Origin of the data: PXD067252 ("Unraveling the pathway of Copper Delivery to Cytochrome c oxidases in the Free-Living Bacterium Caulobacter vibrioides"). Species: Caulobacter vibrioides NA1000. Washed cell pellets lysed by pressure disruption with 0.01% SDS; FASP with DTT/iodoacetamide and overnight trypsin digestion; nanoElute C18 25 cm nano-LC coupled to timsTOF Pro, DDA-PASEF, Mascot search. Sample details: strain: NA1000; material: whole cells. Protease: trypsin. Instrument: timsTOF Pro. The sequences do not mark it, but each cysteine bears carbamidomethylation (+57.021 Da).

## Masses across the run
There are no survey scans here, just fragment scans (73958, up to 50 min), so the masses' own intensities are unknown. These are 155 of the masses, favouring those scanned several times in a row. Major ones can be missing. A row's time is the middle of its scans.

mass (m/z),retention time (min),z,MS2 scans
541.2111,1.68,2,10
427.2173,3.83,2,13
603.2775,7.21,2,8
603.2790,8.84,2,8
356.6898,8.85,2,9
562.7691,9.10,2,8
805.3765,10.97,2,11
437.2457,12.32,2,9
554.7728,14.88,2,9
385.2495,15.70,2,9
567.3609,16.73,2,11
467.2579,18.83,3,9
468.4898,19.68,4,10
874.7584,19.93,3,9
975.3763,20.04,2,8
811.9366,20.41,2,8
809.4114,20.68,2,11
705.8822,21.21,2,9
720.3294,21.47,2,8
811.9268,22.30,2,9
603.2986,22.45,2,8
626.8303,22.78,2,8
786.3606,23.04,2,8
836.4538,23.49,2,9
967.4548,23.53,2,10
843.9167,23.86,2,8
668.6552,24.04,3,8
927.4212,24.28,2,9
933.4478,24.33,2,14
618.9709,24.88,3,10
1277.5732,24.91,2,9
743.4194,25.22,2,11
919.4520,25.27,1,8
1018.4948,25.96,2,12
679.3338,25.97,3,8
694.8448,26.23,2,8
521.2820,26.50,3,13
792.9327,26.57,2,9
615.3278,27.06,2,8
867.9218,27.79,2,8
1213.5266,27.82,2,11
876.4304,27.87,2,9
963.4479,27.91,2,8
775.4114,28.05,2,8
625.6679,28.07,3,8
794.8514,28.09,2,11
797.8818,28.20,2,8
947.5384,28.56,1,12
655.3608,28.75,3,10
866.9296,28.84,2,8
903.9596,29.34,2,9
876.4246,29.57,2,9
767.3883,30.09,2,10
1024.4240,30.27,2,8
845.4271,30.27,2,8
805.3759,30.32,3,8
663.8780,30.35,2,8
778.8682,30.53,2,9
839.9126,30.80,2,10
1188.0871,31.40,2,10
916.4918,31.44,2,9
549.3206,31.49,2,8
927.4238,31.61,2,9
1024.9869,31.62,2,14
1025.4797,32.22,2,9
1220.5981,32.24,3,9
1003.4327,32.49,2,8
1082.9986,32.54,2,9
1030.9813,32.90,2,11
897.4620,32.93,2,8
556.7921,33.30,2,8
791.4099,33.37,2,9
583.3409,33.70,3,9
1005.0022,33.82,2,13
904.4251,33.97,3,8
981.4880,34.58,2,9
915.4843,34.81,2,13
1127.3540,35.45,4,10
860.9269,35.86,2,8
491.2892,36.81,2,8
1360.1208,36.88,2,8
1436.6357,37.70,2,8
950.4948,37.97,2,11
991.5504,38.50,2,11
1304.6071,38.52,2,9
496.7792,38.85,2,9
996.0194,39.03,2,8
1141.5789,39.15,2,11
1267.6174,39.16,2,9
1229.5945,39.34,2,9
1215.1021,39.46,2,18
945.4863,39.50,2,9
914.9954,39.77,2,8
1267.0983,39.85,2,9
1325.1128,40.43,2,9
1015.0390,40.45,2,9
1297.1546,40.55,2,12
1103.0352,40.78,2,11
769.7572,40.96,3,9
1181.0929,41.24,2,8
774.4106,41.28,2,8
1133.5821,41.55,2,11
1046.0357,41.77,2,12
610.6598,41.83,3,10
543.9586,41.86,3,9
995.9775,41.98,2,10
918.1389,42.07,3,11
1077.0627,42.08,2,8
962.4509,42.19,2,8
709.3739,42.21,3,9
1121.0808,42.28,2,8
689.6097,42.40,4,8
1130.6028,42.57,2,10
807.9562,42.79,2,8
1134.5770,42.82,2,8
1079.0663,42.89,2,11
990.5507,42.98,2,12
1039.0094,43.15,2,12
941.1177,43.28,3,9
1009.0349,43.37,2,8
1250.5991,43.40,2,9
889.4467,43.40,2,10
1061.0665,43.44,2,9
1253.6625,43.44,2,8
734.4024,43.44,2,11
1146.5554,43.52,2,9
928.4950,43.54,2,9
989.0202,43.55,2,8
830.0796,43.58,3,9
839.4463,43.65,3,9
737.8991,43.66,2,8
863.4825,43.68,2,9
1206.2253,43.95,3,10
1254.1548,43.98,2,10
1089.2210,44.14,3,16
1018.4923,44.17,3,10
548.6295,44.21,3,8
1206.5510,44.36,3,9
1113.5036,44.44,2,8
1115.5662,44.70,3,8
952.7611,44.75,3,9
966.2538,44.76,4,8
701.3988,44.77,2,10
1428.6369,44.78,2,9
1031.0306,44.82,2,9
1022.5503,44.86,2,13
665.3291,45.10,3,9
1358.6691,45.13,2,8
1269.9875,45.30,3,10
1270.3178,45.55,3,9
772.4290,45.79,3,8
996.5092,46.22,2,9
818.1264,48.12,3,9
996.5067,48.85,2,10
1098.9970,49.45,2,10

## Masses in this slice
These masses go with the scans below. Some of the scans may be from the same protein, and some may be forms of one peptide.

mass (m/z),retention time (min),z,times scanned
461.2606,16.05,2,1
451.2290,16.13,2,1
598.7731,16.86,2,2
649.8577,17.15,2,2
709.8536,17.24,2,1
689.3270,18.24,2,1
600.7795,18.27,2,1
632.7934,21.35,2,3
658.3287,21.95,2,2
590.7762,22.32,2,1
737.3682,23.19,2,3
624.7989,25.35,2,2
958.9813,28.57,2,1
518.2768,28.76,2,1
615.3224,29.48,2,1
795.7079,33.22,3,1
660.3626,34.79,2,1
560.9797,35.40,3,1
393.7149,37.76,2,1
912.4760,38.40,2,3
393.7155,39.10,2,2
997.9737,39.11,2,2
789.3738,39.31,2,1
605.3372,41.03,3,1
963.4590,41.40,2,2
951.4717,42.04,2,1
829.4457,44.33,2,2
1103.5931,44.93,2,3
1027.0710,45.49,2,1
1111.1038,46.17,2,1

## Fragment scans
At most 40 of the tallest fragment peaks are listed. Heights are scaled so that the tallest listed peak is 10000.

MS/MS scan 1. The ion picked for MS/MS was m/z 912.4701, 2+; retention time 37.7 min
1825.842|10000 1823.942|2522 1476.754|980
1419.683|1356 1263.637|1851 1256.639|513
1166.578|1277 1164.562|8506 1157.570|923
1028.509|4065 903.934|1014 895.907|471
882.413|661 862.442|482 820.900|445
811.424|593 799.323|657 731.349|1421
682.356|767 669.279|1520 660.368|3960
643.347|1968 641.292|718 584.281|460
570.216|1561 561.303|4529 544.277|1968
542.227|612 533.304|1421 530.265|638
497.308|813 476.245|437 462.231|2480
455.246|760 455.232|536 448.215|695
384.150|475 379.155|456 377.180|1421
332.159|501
Leading candidate: ALYNVVPEQAGPYFQK
Confidence: 90%
From: Cytochrome c oxidase assembly protein CtaG (ctaG, A0A0H3CBS6)
Fragment assignments:
1164.56  y10
561.30  b5
660.37  b6
1823.94  p
462.23  b4
544.28  b5-NH3
643.35  b6-NH3
1263.64  y11
377.18  internal-YNV
533.30  a5
1476.75  y13
682.36  y5

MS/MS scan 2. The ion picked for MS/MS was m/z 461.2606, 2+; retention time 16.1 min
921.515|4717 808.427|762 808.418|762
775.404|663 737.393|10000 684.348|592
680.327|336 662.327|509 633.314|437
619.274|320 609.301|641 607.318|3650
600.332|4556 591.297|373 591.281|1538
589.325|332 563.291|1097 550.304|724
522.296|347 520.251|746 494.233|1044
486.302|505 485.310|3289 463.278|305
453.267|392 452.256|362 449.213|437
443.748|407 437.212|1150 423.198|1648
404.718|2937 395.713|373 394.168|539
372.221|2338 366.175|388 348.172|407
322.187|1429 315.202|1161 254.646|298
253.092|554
Leading candidate: LAHDLGPAK
Confidence: 99%
From: Multimodular transpeptidase-transglycosylase PBP 1A (pbp1A, A0A0H3C701)
Fragment assignments:
737.39  y7
921.52  p
600.33  y6
607.32  b6
485.31  y5
404.72  y8++
372.22  y4
423.20  internal-HDLG
322.19  b3
315.20  y3
437.21  b4
808.43  y8
550.30  b5
775.40  b8
253.09  internal-HD
366.18  internal-HDL
395.71  y8-H2O++
452.26  p-H2O++

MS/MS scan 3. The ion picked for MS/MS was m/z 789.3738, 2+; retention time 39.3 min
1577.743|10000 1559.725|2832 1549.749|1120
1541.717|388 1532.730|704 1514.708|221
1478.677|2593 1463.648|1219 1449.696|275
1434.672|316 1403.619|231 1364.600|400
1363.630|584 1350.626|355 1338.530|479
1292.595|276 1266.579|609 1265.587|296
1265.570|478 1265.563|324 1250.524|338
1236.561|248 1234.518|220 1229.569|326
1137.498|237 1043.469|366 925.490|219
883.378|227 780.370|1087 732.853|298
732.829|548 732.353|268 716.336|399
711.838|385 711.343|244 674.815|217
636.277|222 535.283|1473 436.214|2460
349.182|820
Leading candidate: unknown

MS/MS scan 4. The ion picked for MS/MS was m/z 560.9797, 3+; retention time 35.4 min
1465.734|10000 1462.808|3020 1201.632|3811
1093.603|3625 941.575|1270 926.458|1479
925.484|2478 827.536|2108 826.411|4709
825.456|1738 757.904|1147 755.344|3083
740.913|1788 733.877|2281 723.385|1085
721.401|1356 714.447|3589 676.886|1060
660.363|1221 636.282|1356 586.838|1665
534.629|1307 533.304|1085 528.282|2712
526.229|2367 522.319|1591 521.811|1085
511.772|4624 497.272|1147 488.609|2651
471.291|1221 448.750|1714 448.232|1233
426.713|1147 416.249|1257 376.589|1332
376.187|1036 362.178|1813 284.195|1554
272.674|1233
Leading candidate: LSQYFTNLGLTKPAK
Confidence: 98%
From: Probable peptidoglycan D,D-transpeptidase FtsI (ftsI, B8H0A0)
Fragment assignments:
714.45  y7
1462.81  y13-H2O
526.23  internal-SQYF
827.54  y8
740.91  y13++
586.84  y11-NH3++
284.20  internal-LGL
941.58  y9
272.67  y5++
471.29  y9++
521.81  y10++
723.39  b13-H2O++
676.89  y12++

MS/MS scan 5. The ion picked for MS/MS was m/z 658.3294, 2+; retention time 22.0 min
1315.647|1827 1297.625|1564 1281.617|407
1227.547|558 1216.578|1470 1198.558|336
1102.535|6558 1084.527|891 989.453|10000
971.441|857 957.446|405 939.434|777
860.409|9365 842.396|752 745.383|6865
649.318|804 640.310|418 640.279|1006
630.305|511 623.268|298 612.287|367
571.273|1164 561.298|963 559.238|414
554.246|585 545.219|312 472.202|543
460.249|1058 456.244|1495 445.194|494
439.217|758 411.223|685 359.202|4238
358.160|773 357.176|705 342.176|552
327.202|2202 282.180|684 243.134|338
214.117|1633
Leading candidate: VNIEDSPTTPSR
Confidence: 99%
From: Thioredoxin (CCNA_03653, A0A0H3CDN9)
Fragment assignments:
989.45  y9
860.41  y8
745.38  y7
1102.54  y10
359.20  y3
327.20  b3
1315.65  p
214.12  b2
456.24  b4
1216.58  y11
571.27  b5
460.25  y4
561.30  y5
1084.53  y10-H2O
971.44  y9-H2O
649.32  p-H2O++
939.43  b9-H2O
358.16  internal-IED
439.22  b4-NH3
842.40  y8-H2O
357.18  internal-NIE
554.25  b5-NH3
342.18  y3-NH3
472.20  internal-NIED
445.19  internal-IEDS
957.45  b9
243.13  internal-IE
1198.56  y11-H2O

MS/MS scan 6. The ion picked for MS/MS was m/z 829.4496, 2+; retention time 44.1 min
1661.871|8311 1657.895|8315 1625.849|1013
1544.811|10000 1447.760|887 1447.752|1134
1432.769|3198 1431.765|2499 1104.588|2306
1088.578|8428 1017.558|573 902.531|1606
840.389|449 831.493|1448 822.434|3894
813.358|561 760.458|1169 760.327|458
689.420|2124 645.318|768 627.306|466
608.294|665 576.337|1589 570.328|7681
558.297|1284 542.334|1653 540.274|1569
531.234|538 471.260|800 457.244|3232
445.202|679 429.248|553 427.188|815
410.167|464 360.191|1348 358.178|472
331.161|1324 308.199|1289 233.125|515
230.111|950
Leading candidate: LPPYVPGAFIAIEDR
Confidence: 90%
From: Multimodular transpeptidase-transglycosylase PBP 1A (pbp1A, A0A0H3C701)
Fragment assignments:
1544.81  y14
1088.58  y10
1657.90  p
570.33  b5
457.24  internal-PPYV
542.33  a5
360.19  internal-PYV
308.20  b3
1447.76  y13
471.26  b4
358.18  internal-PPY

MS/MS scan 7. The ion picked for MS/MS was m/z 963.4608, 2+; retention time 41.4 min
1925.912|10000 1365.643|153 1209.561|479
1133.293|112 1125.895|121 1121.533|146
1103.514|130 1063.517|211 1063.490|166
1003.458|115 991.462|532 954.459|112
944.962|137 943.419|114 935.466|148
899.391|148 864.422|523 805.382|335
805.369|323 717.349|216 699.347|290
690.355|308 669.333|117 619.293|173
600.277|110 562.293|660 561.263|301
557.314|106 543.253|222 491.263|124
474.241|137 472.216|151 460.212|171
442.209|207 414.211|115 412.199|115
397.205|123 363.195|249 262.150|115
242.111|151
Leading candidate: GPASFTGVFAWDQAGATSR
Confidence: 99%
From: DctA-YdbH superfamily protein (CCNA_03665, A0A0H3CCS4)
Fragment assignments:
1925.91  p
562.29  y6
991.46  y9
864.42  b9
1209.56  y11
805.38  y8
690.36  y7
561.26  b6
699.35  b8-H2O
363.20  y3
543.25  b6-H2O
717.35  b8
442.21  b5-H2O
460.21  b5
1365.64  y13
935.47  b10
1121.53  b11
1103.51  b11-H2O
491.26  y5
262.15  y2
954.46  p-H2O++
600.28  b7-H2O

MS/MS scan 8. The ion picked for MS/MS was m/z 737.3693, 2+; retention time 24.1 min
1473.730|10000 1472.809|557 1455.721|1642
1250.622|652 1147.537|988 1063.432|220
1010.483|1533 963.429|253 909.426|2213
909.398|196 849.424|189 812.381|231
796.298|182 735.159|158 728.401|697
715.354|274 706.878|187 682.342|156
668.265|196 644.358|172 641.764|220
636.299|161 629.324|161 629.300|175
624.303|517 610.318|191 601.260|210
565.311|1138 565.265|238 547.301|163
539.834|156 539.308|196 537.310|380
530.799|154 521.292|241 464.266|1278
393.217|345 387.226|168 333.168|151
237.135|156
Leading candidate: INVHTPADYATSGK
Confidence: 90%
From: Alpha/beta family hydrolase (CCNA_00345, A0A0H3C6K7)
Fragment assignments:
1473.73  p
909.43  y9
1010.48  y10
464.27  b4
565.31  b5
1147.54  y11
565.27  y11-H2O++
812.38  y8
644.36  b6-H2O
547.30  b5-H2O

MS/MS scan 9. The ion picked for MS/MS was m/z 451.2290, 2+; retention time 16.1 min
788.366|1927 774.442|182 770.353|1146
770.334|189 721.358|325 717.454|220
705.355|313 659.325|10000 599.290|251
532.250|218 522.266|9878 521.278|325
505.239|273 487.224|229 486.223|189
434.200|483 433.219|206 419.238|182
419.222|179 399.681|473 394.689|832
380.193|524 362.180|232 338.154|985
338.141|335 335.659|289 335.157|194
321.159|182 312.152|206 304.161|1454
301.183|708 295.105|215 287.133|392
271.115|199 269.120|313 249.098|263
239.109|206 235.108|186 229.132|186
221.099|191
Leading candidate: LEHAFER
Confidence: 99%
From: Probable peptidoglycan D,D-transpeptidase FtsI (ftsI, B8H0A0)
Fragment assignments:
659.33  y5
522.27  y4
788.37  y6
304.16  y2
770.35  y6-H2O
394.69  y6++
380.19  b3
434.20  y3-NH3
287.13  y2-NH3
505.24  y4-NH3
362.18  b3-H2O
433.22  b4-H2O
321.16  y5-H2O++

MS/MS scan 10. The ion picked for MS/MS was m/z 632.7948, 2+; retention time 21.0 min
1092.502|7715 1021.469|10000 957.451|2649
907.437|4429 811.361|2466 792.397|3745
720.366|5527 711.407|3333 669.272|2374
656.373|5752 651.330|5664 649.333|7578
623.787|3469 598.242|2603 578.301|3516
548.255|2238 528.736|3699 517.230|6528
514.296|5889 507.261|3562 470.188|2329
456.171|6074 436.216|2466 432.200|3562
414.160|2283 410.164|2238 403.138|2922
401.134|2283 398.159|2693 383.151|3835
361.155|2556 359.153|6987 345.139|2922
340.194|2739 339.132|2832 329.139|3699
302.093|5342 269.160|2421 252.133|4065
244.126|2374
Leading candidate: TAADDAAAAAM[Oxidation]AAK
Confidence: 99%
From: Uncharacterized protein (CCNA_01581, A0A0H3C8B7)
Fragment assignments:
1021.47  y11
1092.50  y12
649.33  y7
359.15  b4
456.17  b5-H2O
514.30  y6-CH4SO
656.37  y8-CH4SO
720.37  y8
507.26  y5
578.30  y6
623.79  p-H2O++
598.24  b7-H2O
361.16  internal-AAAM[Oxidation]
436.22  y4
811.36  b10-H2O
244.13  b3
669.27  b8-H2O

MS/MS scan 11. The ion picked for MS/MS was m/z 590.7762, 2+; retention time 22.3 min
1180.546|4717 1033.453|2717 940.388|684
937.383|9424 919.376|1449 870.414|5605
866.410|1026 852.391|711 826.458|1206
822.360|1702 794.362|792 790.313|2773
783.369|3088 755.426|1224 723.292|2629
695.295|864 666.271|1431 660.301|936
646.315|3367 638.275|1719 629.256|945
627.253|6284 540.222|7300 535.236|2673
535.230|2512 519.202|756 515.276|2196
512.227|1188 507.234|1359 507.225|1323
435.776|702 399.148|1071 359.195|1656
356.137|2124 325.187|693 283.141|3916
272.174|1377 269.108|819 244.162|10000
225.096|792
Leading candidate: FYSHMGVDPK
Confidence: 99%
From: Multimodular transpeptidase-transglycosylase PBP 1A (pbp1A, A0A0H3C701)
Fragment assignments:
244.16  y2
937.38  b8
870.41  y8
1180.55  p
283.14  a2
646.32  y6
783.37  y7
723.29  b6
535.23  b4
515.28  y5
356.14  internal-SHM
638.28  a5
822.36  b7
359.20  y3
919.38  b8-H2O
666.27  b5
507.23  a4
695.30  a6
269.11  internal-HM
225.10  internal-SH
794.36  a7
519.20  internal-YSHM
852.39  y8-H2O

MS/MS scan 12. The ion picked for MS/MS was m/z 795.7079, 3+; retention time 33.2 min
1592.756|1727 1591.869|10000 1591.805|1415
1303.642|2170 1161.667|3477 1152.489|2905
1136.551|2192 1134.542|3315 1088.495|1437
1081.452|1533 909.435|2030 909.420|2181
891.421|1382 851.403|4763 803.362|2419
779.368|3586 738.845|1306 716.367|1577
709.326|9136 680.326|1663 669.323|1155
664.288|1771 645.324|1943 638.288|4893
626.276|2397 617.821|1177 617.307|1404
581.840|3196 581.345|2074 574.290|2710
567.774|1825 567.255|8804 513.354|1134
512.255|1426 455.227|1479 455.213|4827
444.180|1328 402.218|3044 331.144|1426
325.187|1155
Leading candidate: QTGPAPELDPQVADDAAAAGM[Oxidation]TSR
Confidence: 90%
From: Uncharacterized protein (CCNA_01581, A0A0H3C8B7)
Fragment assignments:
709.33  y7
567.26  y5
638.29  y6
455.21  internal-PELD
851.40  y9
1134.54  b11
1152.49  y12
574.29  y6-CH4SO
626.28  y13++
909.44  b9
664.29  b7-NH3
680.33  internal-PELDPQ
716.37  y8-CH4SO
1081.45  y11
455.23  b5
1088.50  y12-CH4SO
891.42  b9-H2O
738.85  y15++
325.19  internal-PQV

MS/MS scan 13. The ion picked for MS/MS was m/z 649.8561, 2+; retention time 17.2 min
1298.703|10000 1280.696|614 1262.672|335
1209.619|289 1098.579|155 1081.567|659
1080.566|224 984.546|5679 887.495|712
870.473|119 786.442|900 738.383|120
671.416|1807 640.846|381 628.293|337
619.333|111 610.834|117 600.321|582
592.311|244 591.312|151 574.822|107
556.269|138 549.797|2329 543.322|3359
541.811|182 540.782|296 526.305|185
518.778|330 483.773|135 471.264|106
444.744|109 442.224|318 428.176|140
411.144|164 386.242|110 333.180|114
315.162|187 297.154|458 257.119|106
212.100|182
Leading candidate: VTNPTDKPITGR
Confidence: 99%
From: Cytochrome c oxidase assembly protein CtaG (ctaG, A0A0H3CBS6)
Fragment assignments:
1298.70  p
984.55  y9
543.32  y5
549.80  y10++
671.42  y6
786.44  y7
887.50  y8
1081.57  y10-NH3
600.32  y11++
297.15  b3-H2O
640.85  p-H2O++
628.29  b6
1080.57  y10-H2O
315.16  b3
526.31  y5-NH3
1098.58  y10
591.31  y11-H2O++
428.18  internal-NPTD
483.77  b9++
738.38  b7-H2O
870.47  y8-NH3

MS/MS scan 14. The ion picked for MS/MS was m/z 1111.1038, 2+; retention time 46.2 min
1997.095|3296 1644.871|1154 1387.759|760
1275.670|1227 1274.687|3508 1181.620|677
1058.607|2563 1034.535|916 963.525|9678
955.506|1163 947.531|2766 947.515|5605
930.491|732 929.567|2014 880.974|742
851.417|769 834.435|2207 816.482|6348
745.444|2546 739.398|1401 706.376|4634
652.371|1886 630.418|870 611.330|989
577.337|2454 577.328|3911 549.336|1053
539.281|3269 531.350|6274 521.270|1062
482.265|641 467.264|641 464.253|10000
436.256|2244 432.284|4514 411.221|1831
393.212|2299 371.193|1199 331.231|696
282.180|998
Leading candidate: [Gln->pyro-Glu]-QIAPALEQLSEELADVVTIAK
Confidence: 99%
From: Thioredoxin (CCNA_03653, A0A0H3CDN9)
Fragment assignments:
464.25  b5
963.53  y18++
816.48  y8
531.35  y5
947.52  b9
706.38  b7
432.28  y4
1274.69  y12
1997.10  y19
539.28  internal-PALEQ
1058.61  y10
745.44  y7
577.34  b6
393.21  b4
436.26  a5
834.44  b8
929.57  y9
652.37  internal-PALEQL
411.22  internal-PALE
371.19  internal-LEQ
1644.87  y15
549.34  a6
282.18  internal-IAP
630.42  y6
1387.76  y13
930.49  b9-NH3
331.23  y3

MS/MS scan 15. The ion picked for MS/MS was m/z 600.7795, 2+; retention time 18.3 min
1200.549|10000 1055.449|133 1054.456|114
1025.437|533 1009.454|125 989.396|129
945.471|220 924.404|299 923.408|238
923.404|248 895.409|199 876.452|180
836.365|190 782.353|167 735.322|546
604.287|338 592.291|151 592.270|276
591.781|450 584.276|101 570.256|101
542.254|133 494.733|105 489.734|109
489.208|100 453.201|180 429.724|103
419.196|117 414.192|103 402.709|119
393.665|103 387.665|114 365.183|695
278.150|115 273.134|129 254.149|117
Leading candidate: FRDGQMTSMK
Confidence: 99%
From: Thioredoxin (CCNA_03653, A0A0H3CDN9)
Fragment assignments:
1200.55  p
365.18  y3
735.32  b6
591.78  p-H2O++
604.29  b5
592.27  p-NH3++
923.40  b8
895.41  a8
836.37  b7
453.20  b8-H2O++
782.35  y7
419.20  b3
278.15  y2
1054.46  b9

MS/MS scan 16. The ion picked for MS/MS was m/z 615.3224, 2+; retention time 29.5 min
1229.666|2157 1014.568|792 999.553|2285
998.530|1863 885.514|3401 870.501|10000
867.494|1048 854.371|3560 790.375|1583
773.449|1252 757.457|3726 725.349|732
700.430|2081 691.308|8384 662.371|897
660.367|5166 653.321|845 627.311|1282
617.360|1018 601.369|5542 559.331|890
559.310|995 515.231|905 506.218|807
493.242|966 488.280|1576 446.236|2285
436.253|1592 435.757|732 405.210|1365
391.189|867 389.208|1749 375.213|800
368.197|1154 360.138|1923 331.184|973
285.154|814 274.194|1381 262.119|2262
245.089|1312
Leading candidate: TEEPITLEAAR
Confidence: 90%
Fragment assignments:
870.50  y8
660.37  y6
446.24  y4
999.55  y9
360.14  b3
773.45  y7
559.31  y5
653.32  b6-H2O
435.76  y8++
Likely co-fragmented peptide: SEEQGVLVDVR, charge 2, m/z 615.82; its peaks: y4 488.28, y5 601.37, y6 700.43, y7 757.46, y8 885.51

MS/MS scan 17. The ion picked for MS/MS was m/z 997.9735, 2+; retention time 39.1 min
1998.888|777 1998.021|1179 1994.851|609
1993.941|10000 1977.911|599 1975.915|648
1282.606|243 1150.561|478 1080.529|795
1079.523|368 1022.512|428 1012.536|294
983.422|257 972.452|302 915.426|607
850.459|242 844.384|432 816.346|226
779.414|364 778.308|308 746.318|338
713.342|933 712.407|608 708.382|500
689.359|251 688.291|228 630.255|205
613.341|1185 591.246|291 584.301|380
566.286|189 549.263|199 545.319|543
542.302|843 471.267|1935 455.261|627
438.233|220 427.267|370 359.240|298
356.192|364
Leading candidate: GNANSFGFSTGGWVAAPAAGR
Confidence: 90%
From: Probable peptidoglycan D,D-transpeptidase FtsI (ftsI, B8H0A0)
Fragment assignments:
471.27  y5
613.34  y7
542.30  y6
712.41  y8
778.31  b8-NH3
1012.54  y11
591.25  b6
983.42  b10
630.26  b7-H2O
Likely co-fragmented peptide: VGAQVEEMAGGDAAYWAIR, charge 2, m/z 997.47; its peaks: b4 356.19, y3 359.24, b5 455.26, y4 545.32, b6 584.30, y5 708.38, b7 713.34, y6 779.41, b8 844.38, y7 850.46, b9 915.43, y10 1079.52, y11 1150.56

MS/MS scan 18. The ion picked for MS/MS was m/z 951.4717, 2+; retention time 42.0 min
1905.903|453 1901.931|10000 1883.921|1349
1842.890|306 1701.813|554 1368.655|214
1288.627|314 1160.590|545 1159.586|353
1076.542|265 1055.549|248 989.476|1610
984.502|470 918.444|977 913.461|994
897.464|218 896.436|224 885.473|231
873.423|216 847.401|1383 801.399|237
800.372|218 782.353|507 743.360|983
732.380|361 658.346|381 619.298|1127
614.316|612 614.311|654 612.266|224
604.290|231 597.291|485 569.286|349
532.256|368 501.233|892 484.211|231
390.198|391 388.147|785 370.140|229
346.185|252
Leading candidate: LSDGQIEGLAADLSWNGR
Confidence: 99%
From: DctA-YdbH superfamily protein (CCNA_03665, A0A0H3CCS4)
Fragment assignments:
1901.93  p
989.48  y9
847.40  y7
619.30  y5
913.46  b9
743.36  b7
918.44  y8
501.23  b5
388.15  internal-SDGQ
614.32  b6
1701.81  y16
597.29  b6-NH3
984.50  b10
532.26  y4
732.38  y6
1159.59  y11
1288.63  y12
346.19  y3
1055.55  b11
484.21  b5-NH3
885.47  a9
896.44  b9-NH3
800.37  b8

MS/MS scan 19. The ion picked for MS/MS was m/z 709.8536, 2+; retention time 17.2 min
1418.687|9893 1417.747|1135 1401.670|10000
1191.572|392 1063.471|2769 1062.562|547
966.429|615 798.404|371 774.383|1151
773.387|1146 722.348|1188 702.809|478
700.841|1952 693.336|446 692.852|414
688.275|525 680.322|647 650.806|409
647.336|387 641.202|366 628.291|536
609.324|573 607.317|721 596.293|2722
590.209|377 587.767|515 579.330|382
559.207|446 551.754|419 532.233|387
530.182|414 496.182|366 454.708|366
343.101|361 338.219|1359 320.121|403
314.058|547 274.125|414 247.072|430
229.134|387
Leading candidate: unknown

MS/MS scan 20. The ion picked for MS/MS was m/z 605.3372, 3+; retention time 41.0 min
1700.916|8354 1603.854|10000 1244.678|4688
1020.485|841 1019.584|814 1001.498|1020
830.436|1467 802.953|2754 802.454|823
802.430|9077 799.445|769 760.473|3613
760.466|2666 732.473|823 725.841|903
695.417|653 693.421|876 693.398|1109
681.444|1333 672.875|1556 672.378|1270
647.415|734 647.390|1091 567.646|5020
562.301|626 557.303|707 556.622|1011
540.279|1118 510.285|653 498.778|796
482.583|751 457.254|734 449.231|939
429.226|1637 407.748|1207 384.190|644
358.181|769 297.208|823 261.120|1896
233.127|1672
Compared with scan 6, this peptide measures about 156.11 Da heavier. Shifted by that mass: scan 6's y10 to 1244.68 (y11 here), y13 to 1603.85 (y14 here), y14 to 1700.92 (y15 here).
Leading candidate: LPPYVPGAFIAIEDRR
Confidence: 90%
From: Multimodular transpeptidase-transglycosylase PBP 1A (pbp1A, A0A0H3C701)
Fragment assignments:
1603.85  y14
802.43  y14++
1700.92  y15
567.65  y15+++
1244.68  y11
429.23  y3-NH3
672.88  y12++ isotope
672.38  y12++
510.29  y8++

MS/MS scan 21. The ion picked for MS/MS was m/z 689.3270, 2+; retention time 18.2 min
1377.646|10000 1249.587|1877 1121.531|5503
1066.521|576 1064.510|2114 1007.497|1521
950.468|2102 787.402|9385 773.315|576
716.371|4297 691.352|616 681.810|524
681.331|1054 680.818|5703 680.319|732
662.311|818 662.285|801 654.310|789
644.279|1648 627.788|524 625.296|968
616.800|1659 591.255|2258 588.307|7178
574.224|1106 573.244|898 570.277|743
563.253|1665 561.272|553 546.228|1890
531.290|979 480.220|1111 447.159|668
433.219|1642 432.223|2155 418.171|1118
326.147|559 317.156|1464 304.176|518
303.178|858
Leading candidate: AGQGGGYAQGVEGAR
Confidence: 99%
From: Probable peptidoglycan D,D-transpeptidase FtsI (ftsI, B8H0A0)
Fragment assignments:
1377.65  p
787.40  y8
588.31  y6
680.82  p-NH3++
1121.53  y12
716.37  y7
591.26  b7
432.22  y4
1064.51  y11
950.47  y9
1249.59  y13
563.25  a7
644.28  b8-H2O
1007.50  y10
574.22  b7-NH3
531.29  y5
625.30  y13++
573.24  b7-H2O
303.18  y3
662.29  b8
680.32  p-H2O++
773.32  b9-NH3
561.27  y12++

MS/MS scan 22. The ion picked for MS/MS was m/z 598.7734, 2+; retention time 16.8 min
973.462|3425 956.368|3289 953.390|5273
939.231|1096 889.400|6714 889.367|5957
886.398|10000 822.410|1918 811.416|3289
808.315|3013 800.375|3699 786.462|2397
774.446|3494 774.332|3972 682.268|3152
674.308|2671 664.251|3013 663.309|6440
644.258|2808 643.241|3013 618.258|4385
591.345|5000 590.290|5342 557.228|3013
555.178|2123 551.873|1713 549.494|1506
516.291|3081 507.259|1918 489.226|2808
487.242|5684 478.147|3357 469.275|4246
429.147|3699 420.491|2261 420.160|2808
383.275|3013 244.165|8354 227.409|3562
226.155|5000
Relative to scan 11, this peptide measures about 15.99 Da heavier. Shared peaks include scan 11's y2. Moved by the same mass: scan 11's b5 to 682.27, b8 to 953.39, y8 to 886.40.
Leading candidate: FYSHM[Oxidation]GVDPK
Confidence: 90%
From: Multimodular transpeptidase-transglycosylase PBP 1A (pbp1A, A0A0H3C701)
Fragment assignments:
886.40  y8
244.17  y2
953.39  b8
226.16  y2-H2O
682.27  b5
664.25  b5-H2O
822.41  y8-CH4SO

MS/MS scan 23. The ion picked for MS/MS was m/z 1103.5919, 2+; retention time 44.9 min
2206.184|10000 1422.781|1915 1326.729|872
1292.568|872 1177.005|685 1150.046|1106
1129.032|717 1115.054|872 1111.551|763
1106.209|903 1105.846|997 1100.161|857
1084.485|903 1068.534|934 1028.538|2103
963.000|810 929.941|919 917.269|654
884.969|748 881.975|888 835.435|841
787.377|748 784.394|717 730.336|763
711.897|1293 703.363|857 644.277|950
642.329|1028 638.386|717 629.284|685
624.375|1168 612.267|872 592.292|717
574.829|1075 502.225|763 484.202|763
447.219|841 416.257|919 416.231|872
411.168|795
Leading candidate: ALVCPTAAPLLAAGPGGWSAGLR
Confidence: 60%
From: DctA-YdbH superfamily protein (CCNA_03665, A0A0H3CCS4), if the peptide is right
Fragment assignments:
2206.18  p
1028.54  y11
1422.78  y15
711.90  y15++
642.33  b6
416.26  y4
881.98  y19++
784.39  b8

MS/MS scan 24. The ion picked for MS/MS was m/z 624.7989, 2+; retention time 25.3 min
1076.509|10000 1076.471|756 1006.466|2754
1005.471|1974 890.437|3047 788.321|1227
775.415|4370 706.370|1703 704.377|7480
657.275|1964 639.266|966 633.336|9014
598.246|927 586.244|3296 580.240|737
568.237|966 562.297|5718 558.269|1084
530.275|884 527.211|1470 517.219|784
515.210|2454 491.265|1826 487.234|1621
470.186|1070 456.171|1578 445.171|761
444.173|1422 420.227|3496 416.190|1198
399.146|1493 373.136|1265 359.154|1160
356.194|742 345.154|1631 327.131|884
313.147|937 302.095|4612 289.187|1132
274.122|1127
Against scan 10, the neutral mass is about 15.99 Da lighter. The peaks in common include that scan's b4. Moved by the same mass: scan 10's y4 to 420.23, y5 to 491.27, y6 to 562.30, y7 to 633.34, y8 to 704.38.
Leading candidate: TAADDAAAAAMAAK
Confidence: 99%
From: Uncharacterized protein (CCNA_01581, A0A0H3C8B7)
Fragment assignments:
1076.51  y12
633.34  y7
704.38  y8
562.30  y6
302.10  internal-ADD
775.42  y9
420.23  y4
890.44  y10
1005.47  y11
491.27  y5
456.17  b5-H2O
527.21  b6-H2O
373.14  internal-AADD
359.15  b4
289.19  y3
274.12  internal-AAM
598.25  b7-H2O

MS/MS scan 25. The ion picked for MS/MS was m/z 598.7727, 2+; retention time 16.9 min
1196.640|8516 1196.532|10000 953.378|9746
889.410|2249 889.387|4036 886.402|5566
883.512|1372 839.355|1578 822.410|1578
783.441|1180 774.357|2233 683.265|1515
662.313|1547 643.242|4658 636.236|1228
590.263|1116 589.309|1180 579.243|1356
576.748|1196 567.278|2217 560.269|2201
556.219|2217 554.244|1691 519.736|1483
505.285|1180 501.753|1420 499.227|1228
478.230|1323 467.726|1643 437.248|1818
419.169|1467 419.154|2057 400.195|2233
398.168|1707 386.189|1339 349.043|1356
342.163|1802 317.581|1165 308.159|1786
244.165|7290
Same precursor as scan 22 and at about the same time. The peaks in common include scan 22's b8, y2 and y8.
Leading candidate: FYSHM[Oxidation]GVDPK
Confidence: 90%
From: Multimodular transpeptidase-transglycosylase PBP 1A (pbp1A, A0A0H3C701)
Fragment assignments:
1196.53  p
953.38  b8
244.17  y2
886.40  y8
400.20  y7++
774.36  b7-CH4SO
419.15  internal-M[Oxidation]GVD
342.16  y3-NH3
398.17  b3
822.41  y8-CH4SO
662.31  y6
590.26  p-NH3++

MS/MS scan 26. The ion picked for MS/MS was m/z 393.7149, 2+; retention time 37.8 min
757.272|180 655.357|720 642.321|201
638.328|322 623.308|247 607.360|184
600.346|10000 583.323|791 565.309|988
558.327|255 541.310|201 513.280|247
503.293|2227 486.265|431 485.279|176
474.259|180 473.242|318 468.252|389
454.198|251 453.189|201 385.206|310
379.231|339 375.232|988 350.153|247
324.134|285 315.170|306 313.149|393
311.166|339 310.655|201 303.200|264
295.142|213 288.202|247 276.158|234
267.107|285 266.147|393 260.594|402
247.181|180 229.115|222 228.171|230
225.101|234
Leading candidate: WPALGSR
Confidence: 85%
From: Alpha/beta family hydrolase (CCNA_00345, A0A0H3C6K7)
Fragment assignments:
600.35  y6
503.29  y5
583.32  y6-NH3
486.27  y5-NH3
468.25  b4
385.21  p-NH3++
485.28  y5-H2O

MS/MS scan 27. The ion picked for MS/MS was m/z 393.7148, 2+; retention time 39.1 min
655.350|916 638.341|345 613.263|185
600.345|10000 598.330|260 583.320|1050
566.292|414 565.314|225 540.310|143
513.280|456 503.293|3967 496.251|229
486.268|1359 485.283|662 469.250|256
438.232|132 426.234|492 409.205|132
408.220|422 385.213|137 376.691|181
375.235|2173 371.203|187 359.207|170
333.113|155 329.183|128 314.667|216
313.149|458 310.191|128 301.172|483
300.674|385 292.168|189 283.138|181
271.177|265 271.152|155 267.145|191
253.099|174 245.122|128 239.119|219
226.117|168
Leading candidate: WPALGSR
Confidence: 55%
From: Alpha/beta family hydrolase (CCNA_00345, A0A0H3C6K7), if the peptide is right
Fragment assignments:
600.35  y6
503.29  y5
486.27  y5-NH3
583.32  y6-NH3
485.28  y5-H2O
426.23  internal-PALGS
300.67  y6++
292.17  y6-NH3++
245.12  y2-NH3
329.18  internal-ALGS

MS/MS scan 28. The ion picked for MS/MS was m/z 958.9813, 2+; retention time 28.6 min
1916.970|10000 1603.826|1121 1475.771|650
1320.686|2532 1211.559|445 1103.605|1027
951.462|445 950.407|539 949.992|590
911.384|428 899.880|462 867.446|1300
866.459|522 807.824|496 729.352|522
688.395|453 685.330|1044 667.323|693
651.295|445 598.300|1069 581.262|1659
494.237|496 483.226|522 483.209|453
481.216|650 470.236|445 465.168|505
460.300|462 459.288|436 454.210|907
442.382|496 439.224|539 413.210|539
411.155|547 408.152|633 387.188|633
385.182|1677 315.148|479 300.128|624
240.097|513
Leading candidate: NAQAGGVSEGGSTITQQLAK
Confidence: 90%
From: Multimodular transpeptidase-transglycosylase PBP 1A (pbp1A, A0A0H3C701)
Fragment assignments:
1916.97  p
385.18  b4
581.26  b7-NH3
1603.83  y17
598.30  b7
685.33  b8
1103.61  y11
667.32  b8-H2O
481.22  b6-H2O
1475.77  y15
949.99  p-H2O++
866.46  y18++
688.40  y6
1211.56  b14-H2O
459.29  y4
911.38  b11-NH3

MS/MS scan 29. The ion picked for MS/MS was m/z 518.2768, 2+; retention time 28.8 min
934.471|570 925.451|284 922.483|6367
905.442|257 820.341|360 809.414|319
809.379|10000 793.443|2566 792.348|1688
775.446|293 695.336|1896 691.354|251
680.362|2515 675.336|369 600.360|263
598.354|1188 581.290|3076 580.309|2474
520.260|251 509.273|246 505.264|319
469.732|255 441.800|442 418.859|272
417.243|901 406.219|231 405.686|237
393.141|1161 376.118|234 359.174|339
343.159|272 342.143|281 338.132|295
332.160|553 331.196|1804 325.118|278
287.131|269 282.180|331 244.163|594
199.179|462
Leading candidate: ILNDYIER
Confidence: 99%
From: Multimodular transpeptidase-transglycosylase PBP 1A (pbp1A, A0A0H3C701)
Fragment assignments:
809.38  y6
580.31  y4
695.34  y5
792.35  y6-NH3
393.14  internal-NDY
417.24  y3
199.18  a2
343.16  internal-LND
287.13  y2-NH3
905.44  y7-NH3
509.27  p-H2O++

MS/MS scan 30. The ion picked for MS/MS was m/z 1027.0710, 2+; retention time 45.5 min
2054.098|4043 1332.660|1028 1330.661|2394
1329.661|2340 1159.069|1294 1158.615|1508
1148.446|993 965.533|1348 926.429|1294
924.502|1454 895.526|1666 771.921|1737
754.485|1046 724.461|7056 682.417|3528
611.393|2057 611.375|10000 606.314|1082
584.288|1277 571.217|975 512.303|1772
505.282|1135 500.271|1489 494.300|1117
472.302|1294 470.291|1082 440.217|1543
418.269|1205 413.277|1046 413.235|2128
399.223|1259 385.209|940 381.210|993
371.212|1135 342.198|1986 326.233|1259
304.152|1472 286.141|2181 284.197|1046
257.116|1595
Leading candidate: ILDVAVIGGGPAGLMAAETVAK
Confidence: 45%
Runners-up: LLDVAVIGGGPAGLMAAETVAK, 45%
From: NAD(FAD)-utilizing dehydrogenase (CCNA_00674, A0A0H3C4C5)
Fragment assignments under the best match:
611.38  b6
724.46  b7
1330.66  y15 isotope
1329.66  y15
286.14  internal-DVA
342.20  b3
512.30  b5
895.53  b10
1158.62  y12
399.22  internal-LDVA
418.27  y4
494.30  b5-H2O
284.20  internal-AVI
385.21  internal-DVAV

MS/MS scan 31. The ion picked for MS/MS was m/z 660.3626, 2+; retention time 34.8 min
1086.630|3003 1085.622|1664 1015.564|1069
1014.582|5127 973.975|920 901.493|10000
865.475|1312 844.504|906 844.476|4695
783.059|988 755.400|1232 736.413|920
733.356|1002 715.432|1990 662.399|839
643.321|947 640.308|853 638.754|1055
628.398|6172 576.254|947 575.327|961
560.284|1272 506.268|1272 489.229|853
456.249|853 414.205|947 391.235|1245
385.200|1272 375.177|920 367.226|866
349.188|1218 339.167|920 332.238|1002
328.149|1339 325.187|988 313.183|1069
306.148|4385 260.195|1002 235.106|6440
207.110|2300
Leading candidate: AYALGESPVTAIK
Confidence: 99%
From: DctA-YdbH superfamily protein (CCNA_03665, A0A0H3CCS4)
Fragment assignments:
901.49  y9
235.11  b2
628.40  y6
1014.58  y10
844.48  y8
306.15  b3
207.11  a2
715.43  y7
1085.62  y11
260.20  y2

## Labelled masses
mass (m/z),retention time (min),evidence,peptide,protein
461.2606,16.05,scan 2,LAHDLGPAK,pbp1A
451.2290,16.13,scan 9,LEHAFER,ftsI
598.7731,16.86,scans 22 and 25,FYSHM[Oxidation]GVDPK,pbp1A
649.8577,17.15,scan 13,VTNPTDKPITGR,ctaG
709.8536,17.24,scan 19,unknown,-
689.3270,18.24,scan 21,AGQGGGYAQGVEGAR,ftsI
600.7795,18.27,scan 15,FRDGQMTSMK,Thioredoxin (A0A0H3CDN9)
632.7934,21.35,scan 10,TAADDAAAAAM[Oxidation]AAK,Uncharacterized protein (A0A0H3C8B7)
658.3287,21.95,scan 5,VNIEDSPTTPSR,Thioredoxin (A0A0H3CDN9)
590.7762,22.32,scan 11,FYSHMGVDPK,pbp1A
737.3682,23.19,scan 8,INVHTPADYATSGK,Alpha/beta family hydrolase (A0A0H3C6K7)
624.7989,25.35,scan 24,TAADDAAAAAMAAK,Uncharacterized protein (A0A0H3C8B7)
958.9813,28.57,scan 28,NAQAGGVSEGGSTITQQLAK,pbp1A
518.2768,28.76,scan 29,ILNDYIER,pbp1A
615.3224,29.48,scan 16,TEEPITLEAAR,-
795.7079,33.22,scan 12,QTGPAPELDPQVADDAAAAGM[Oxidation]TSR,Uncharacterized protein (A0A0H3C8B7)
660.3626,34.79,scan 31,AYALGESPVTAIK,DctA-YdbH superfamily protein (A0A0H3CCS4)
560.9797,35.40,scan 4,LSQYFTNLGLTKPAK,ftsI
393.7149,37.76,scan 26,WPALGSR,Alpha/beta family hydrolase (A0A0H3C6K7)
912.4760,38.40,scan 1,ALYNVVPEQAGPYFQK,ctaG
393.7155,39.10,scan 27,WPALGSR (uncertain),"Alpha/beta family hydrolase (A0A0H3C6K7), if the peptide is right"
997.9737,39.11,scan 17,GNANSFGFSTGGWVAAPAAGR,ftsI
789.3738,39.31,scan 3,unknown,-
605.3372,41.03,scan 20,LPPYVPGAFIAIEDRR,pbp1A
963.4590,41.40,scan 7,GPASFTGVFAWDQAGATSR,DctA-YdbH superfamily protein (A0A0H3CCS4)
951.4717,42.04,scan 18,LSDGQIEGLAADLSWNGR,DctA-YdbH superfamily protein (A0A0H3CCS4)
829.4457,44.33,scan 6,LPPYVPGAFIAIEDR,pbp1A
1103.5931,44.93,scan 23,ALVCPTAAPLLAAGPGGWSAGLR (uncertain),"DctA-YdbH superfamily protein (A0A0H3CCS4), if the peptide is right"
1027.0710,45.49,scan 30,ILDVAVIGGGPAGLMAAETVAK (I or L uncertain),NAD(FAD)-utilizing dehydrogenase (A0A0H3C4C5)
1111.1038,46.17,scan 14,[Gln->pyro-Glu]-QIAPALEQLSEELADVVTIAK,Thioredoxin (A0A0H3CDN9)

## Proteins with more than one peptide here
- Scans 1 and 13: 2 peptides of Cytochrome c oxidase assembly protein CtaG (ctaG, A0A0H3CBS6). These scans cover residues 110-137 of its 216 residues.
- Scans 2, 6, 11, 20, 22, 25, 28 and 29: 6 peptides of Multimodular transpeptidase-transglycosylase PBP 1A (pbp1A, A0A0H3C701). These scans cover residues 240-265, 274-293, 463-470 and 578-586 of its 794 residues.
- Scans 4, 9, 17 and 21: 4 peptides of Probable peptidoglycan D,D-transpeptidase FtsI (ftsI, B8H0A0). These scans cover residues 26-32, 74-88, 367-381 and 536-556 of its 589 residues.
- Scans 5, 14 and 15: 3 peptides of Thioredoxin (CCNA_03653, A0A0H3CDN9). These scans cover residues 36-68 and 80-89 of its 110 residues.
- Scans 7, 18 and 31: 3 peptides of DctA-YdbH superfamily protein (CCNA_03665, A0A0H3CCS4). These scans cover residues 285-302, 607-619 and 770-788 of its 1079 residues. Scan 23 may belong here too.
- Scans 8 and 26: 2 peptides of Alpha/beta family hydrolase (CCNA_00345, A0A0H3C6K7). These scans cover residues 48-61 and 205-211 of its 277 residues. Scan 27 may belong here too.
- Scans 10, 12 and 24: 2 peptides of Uncharacterized protein (CCNA_01581, A0A0H3C8B7). These scans cover residues 46-59 and 85-108 of its 110 residues.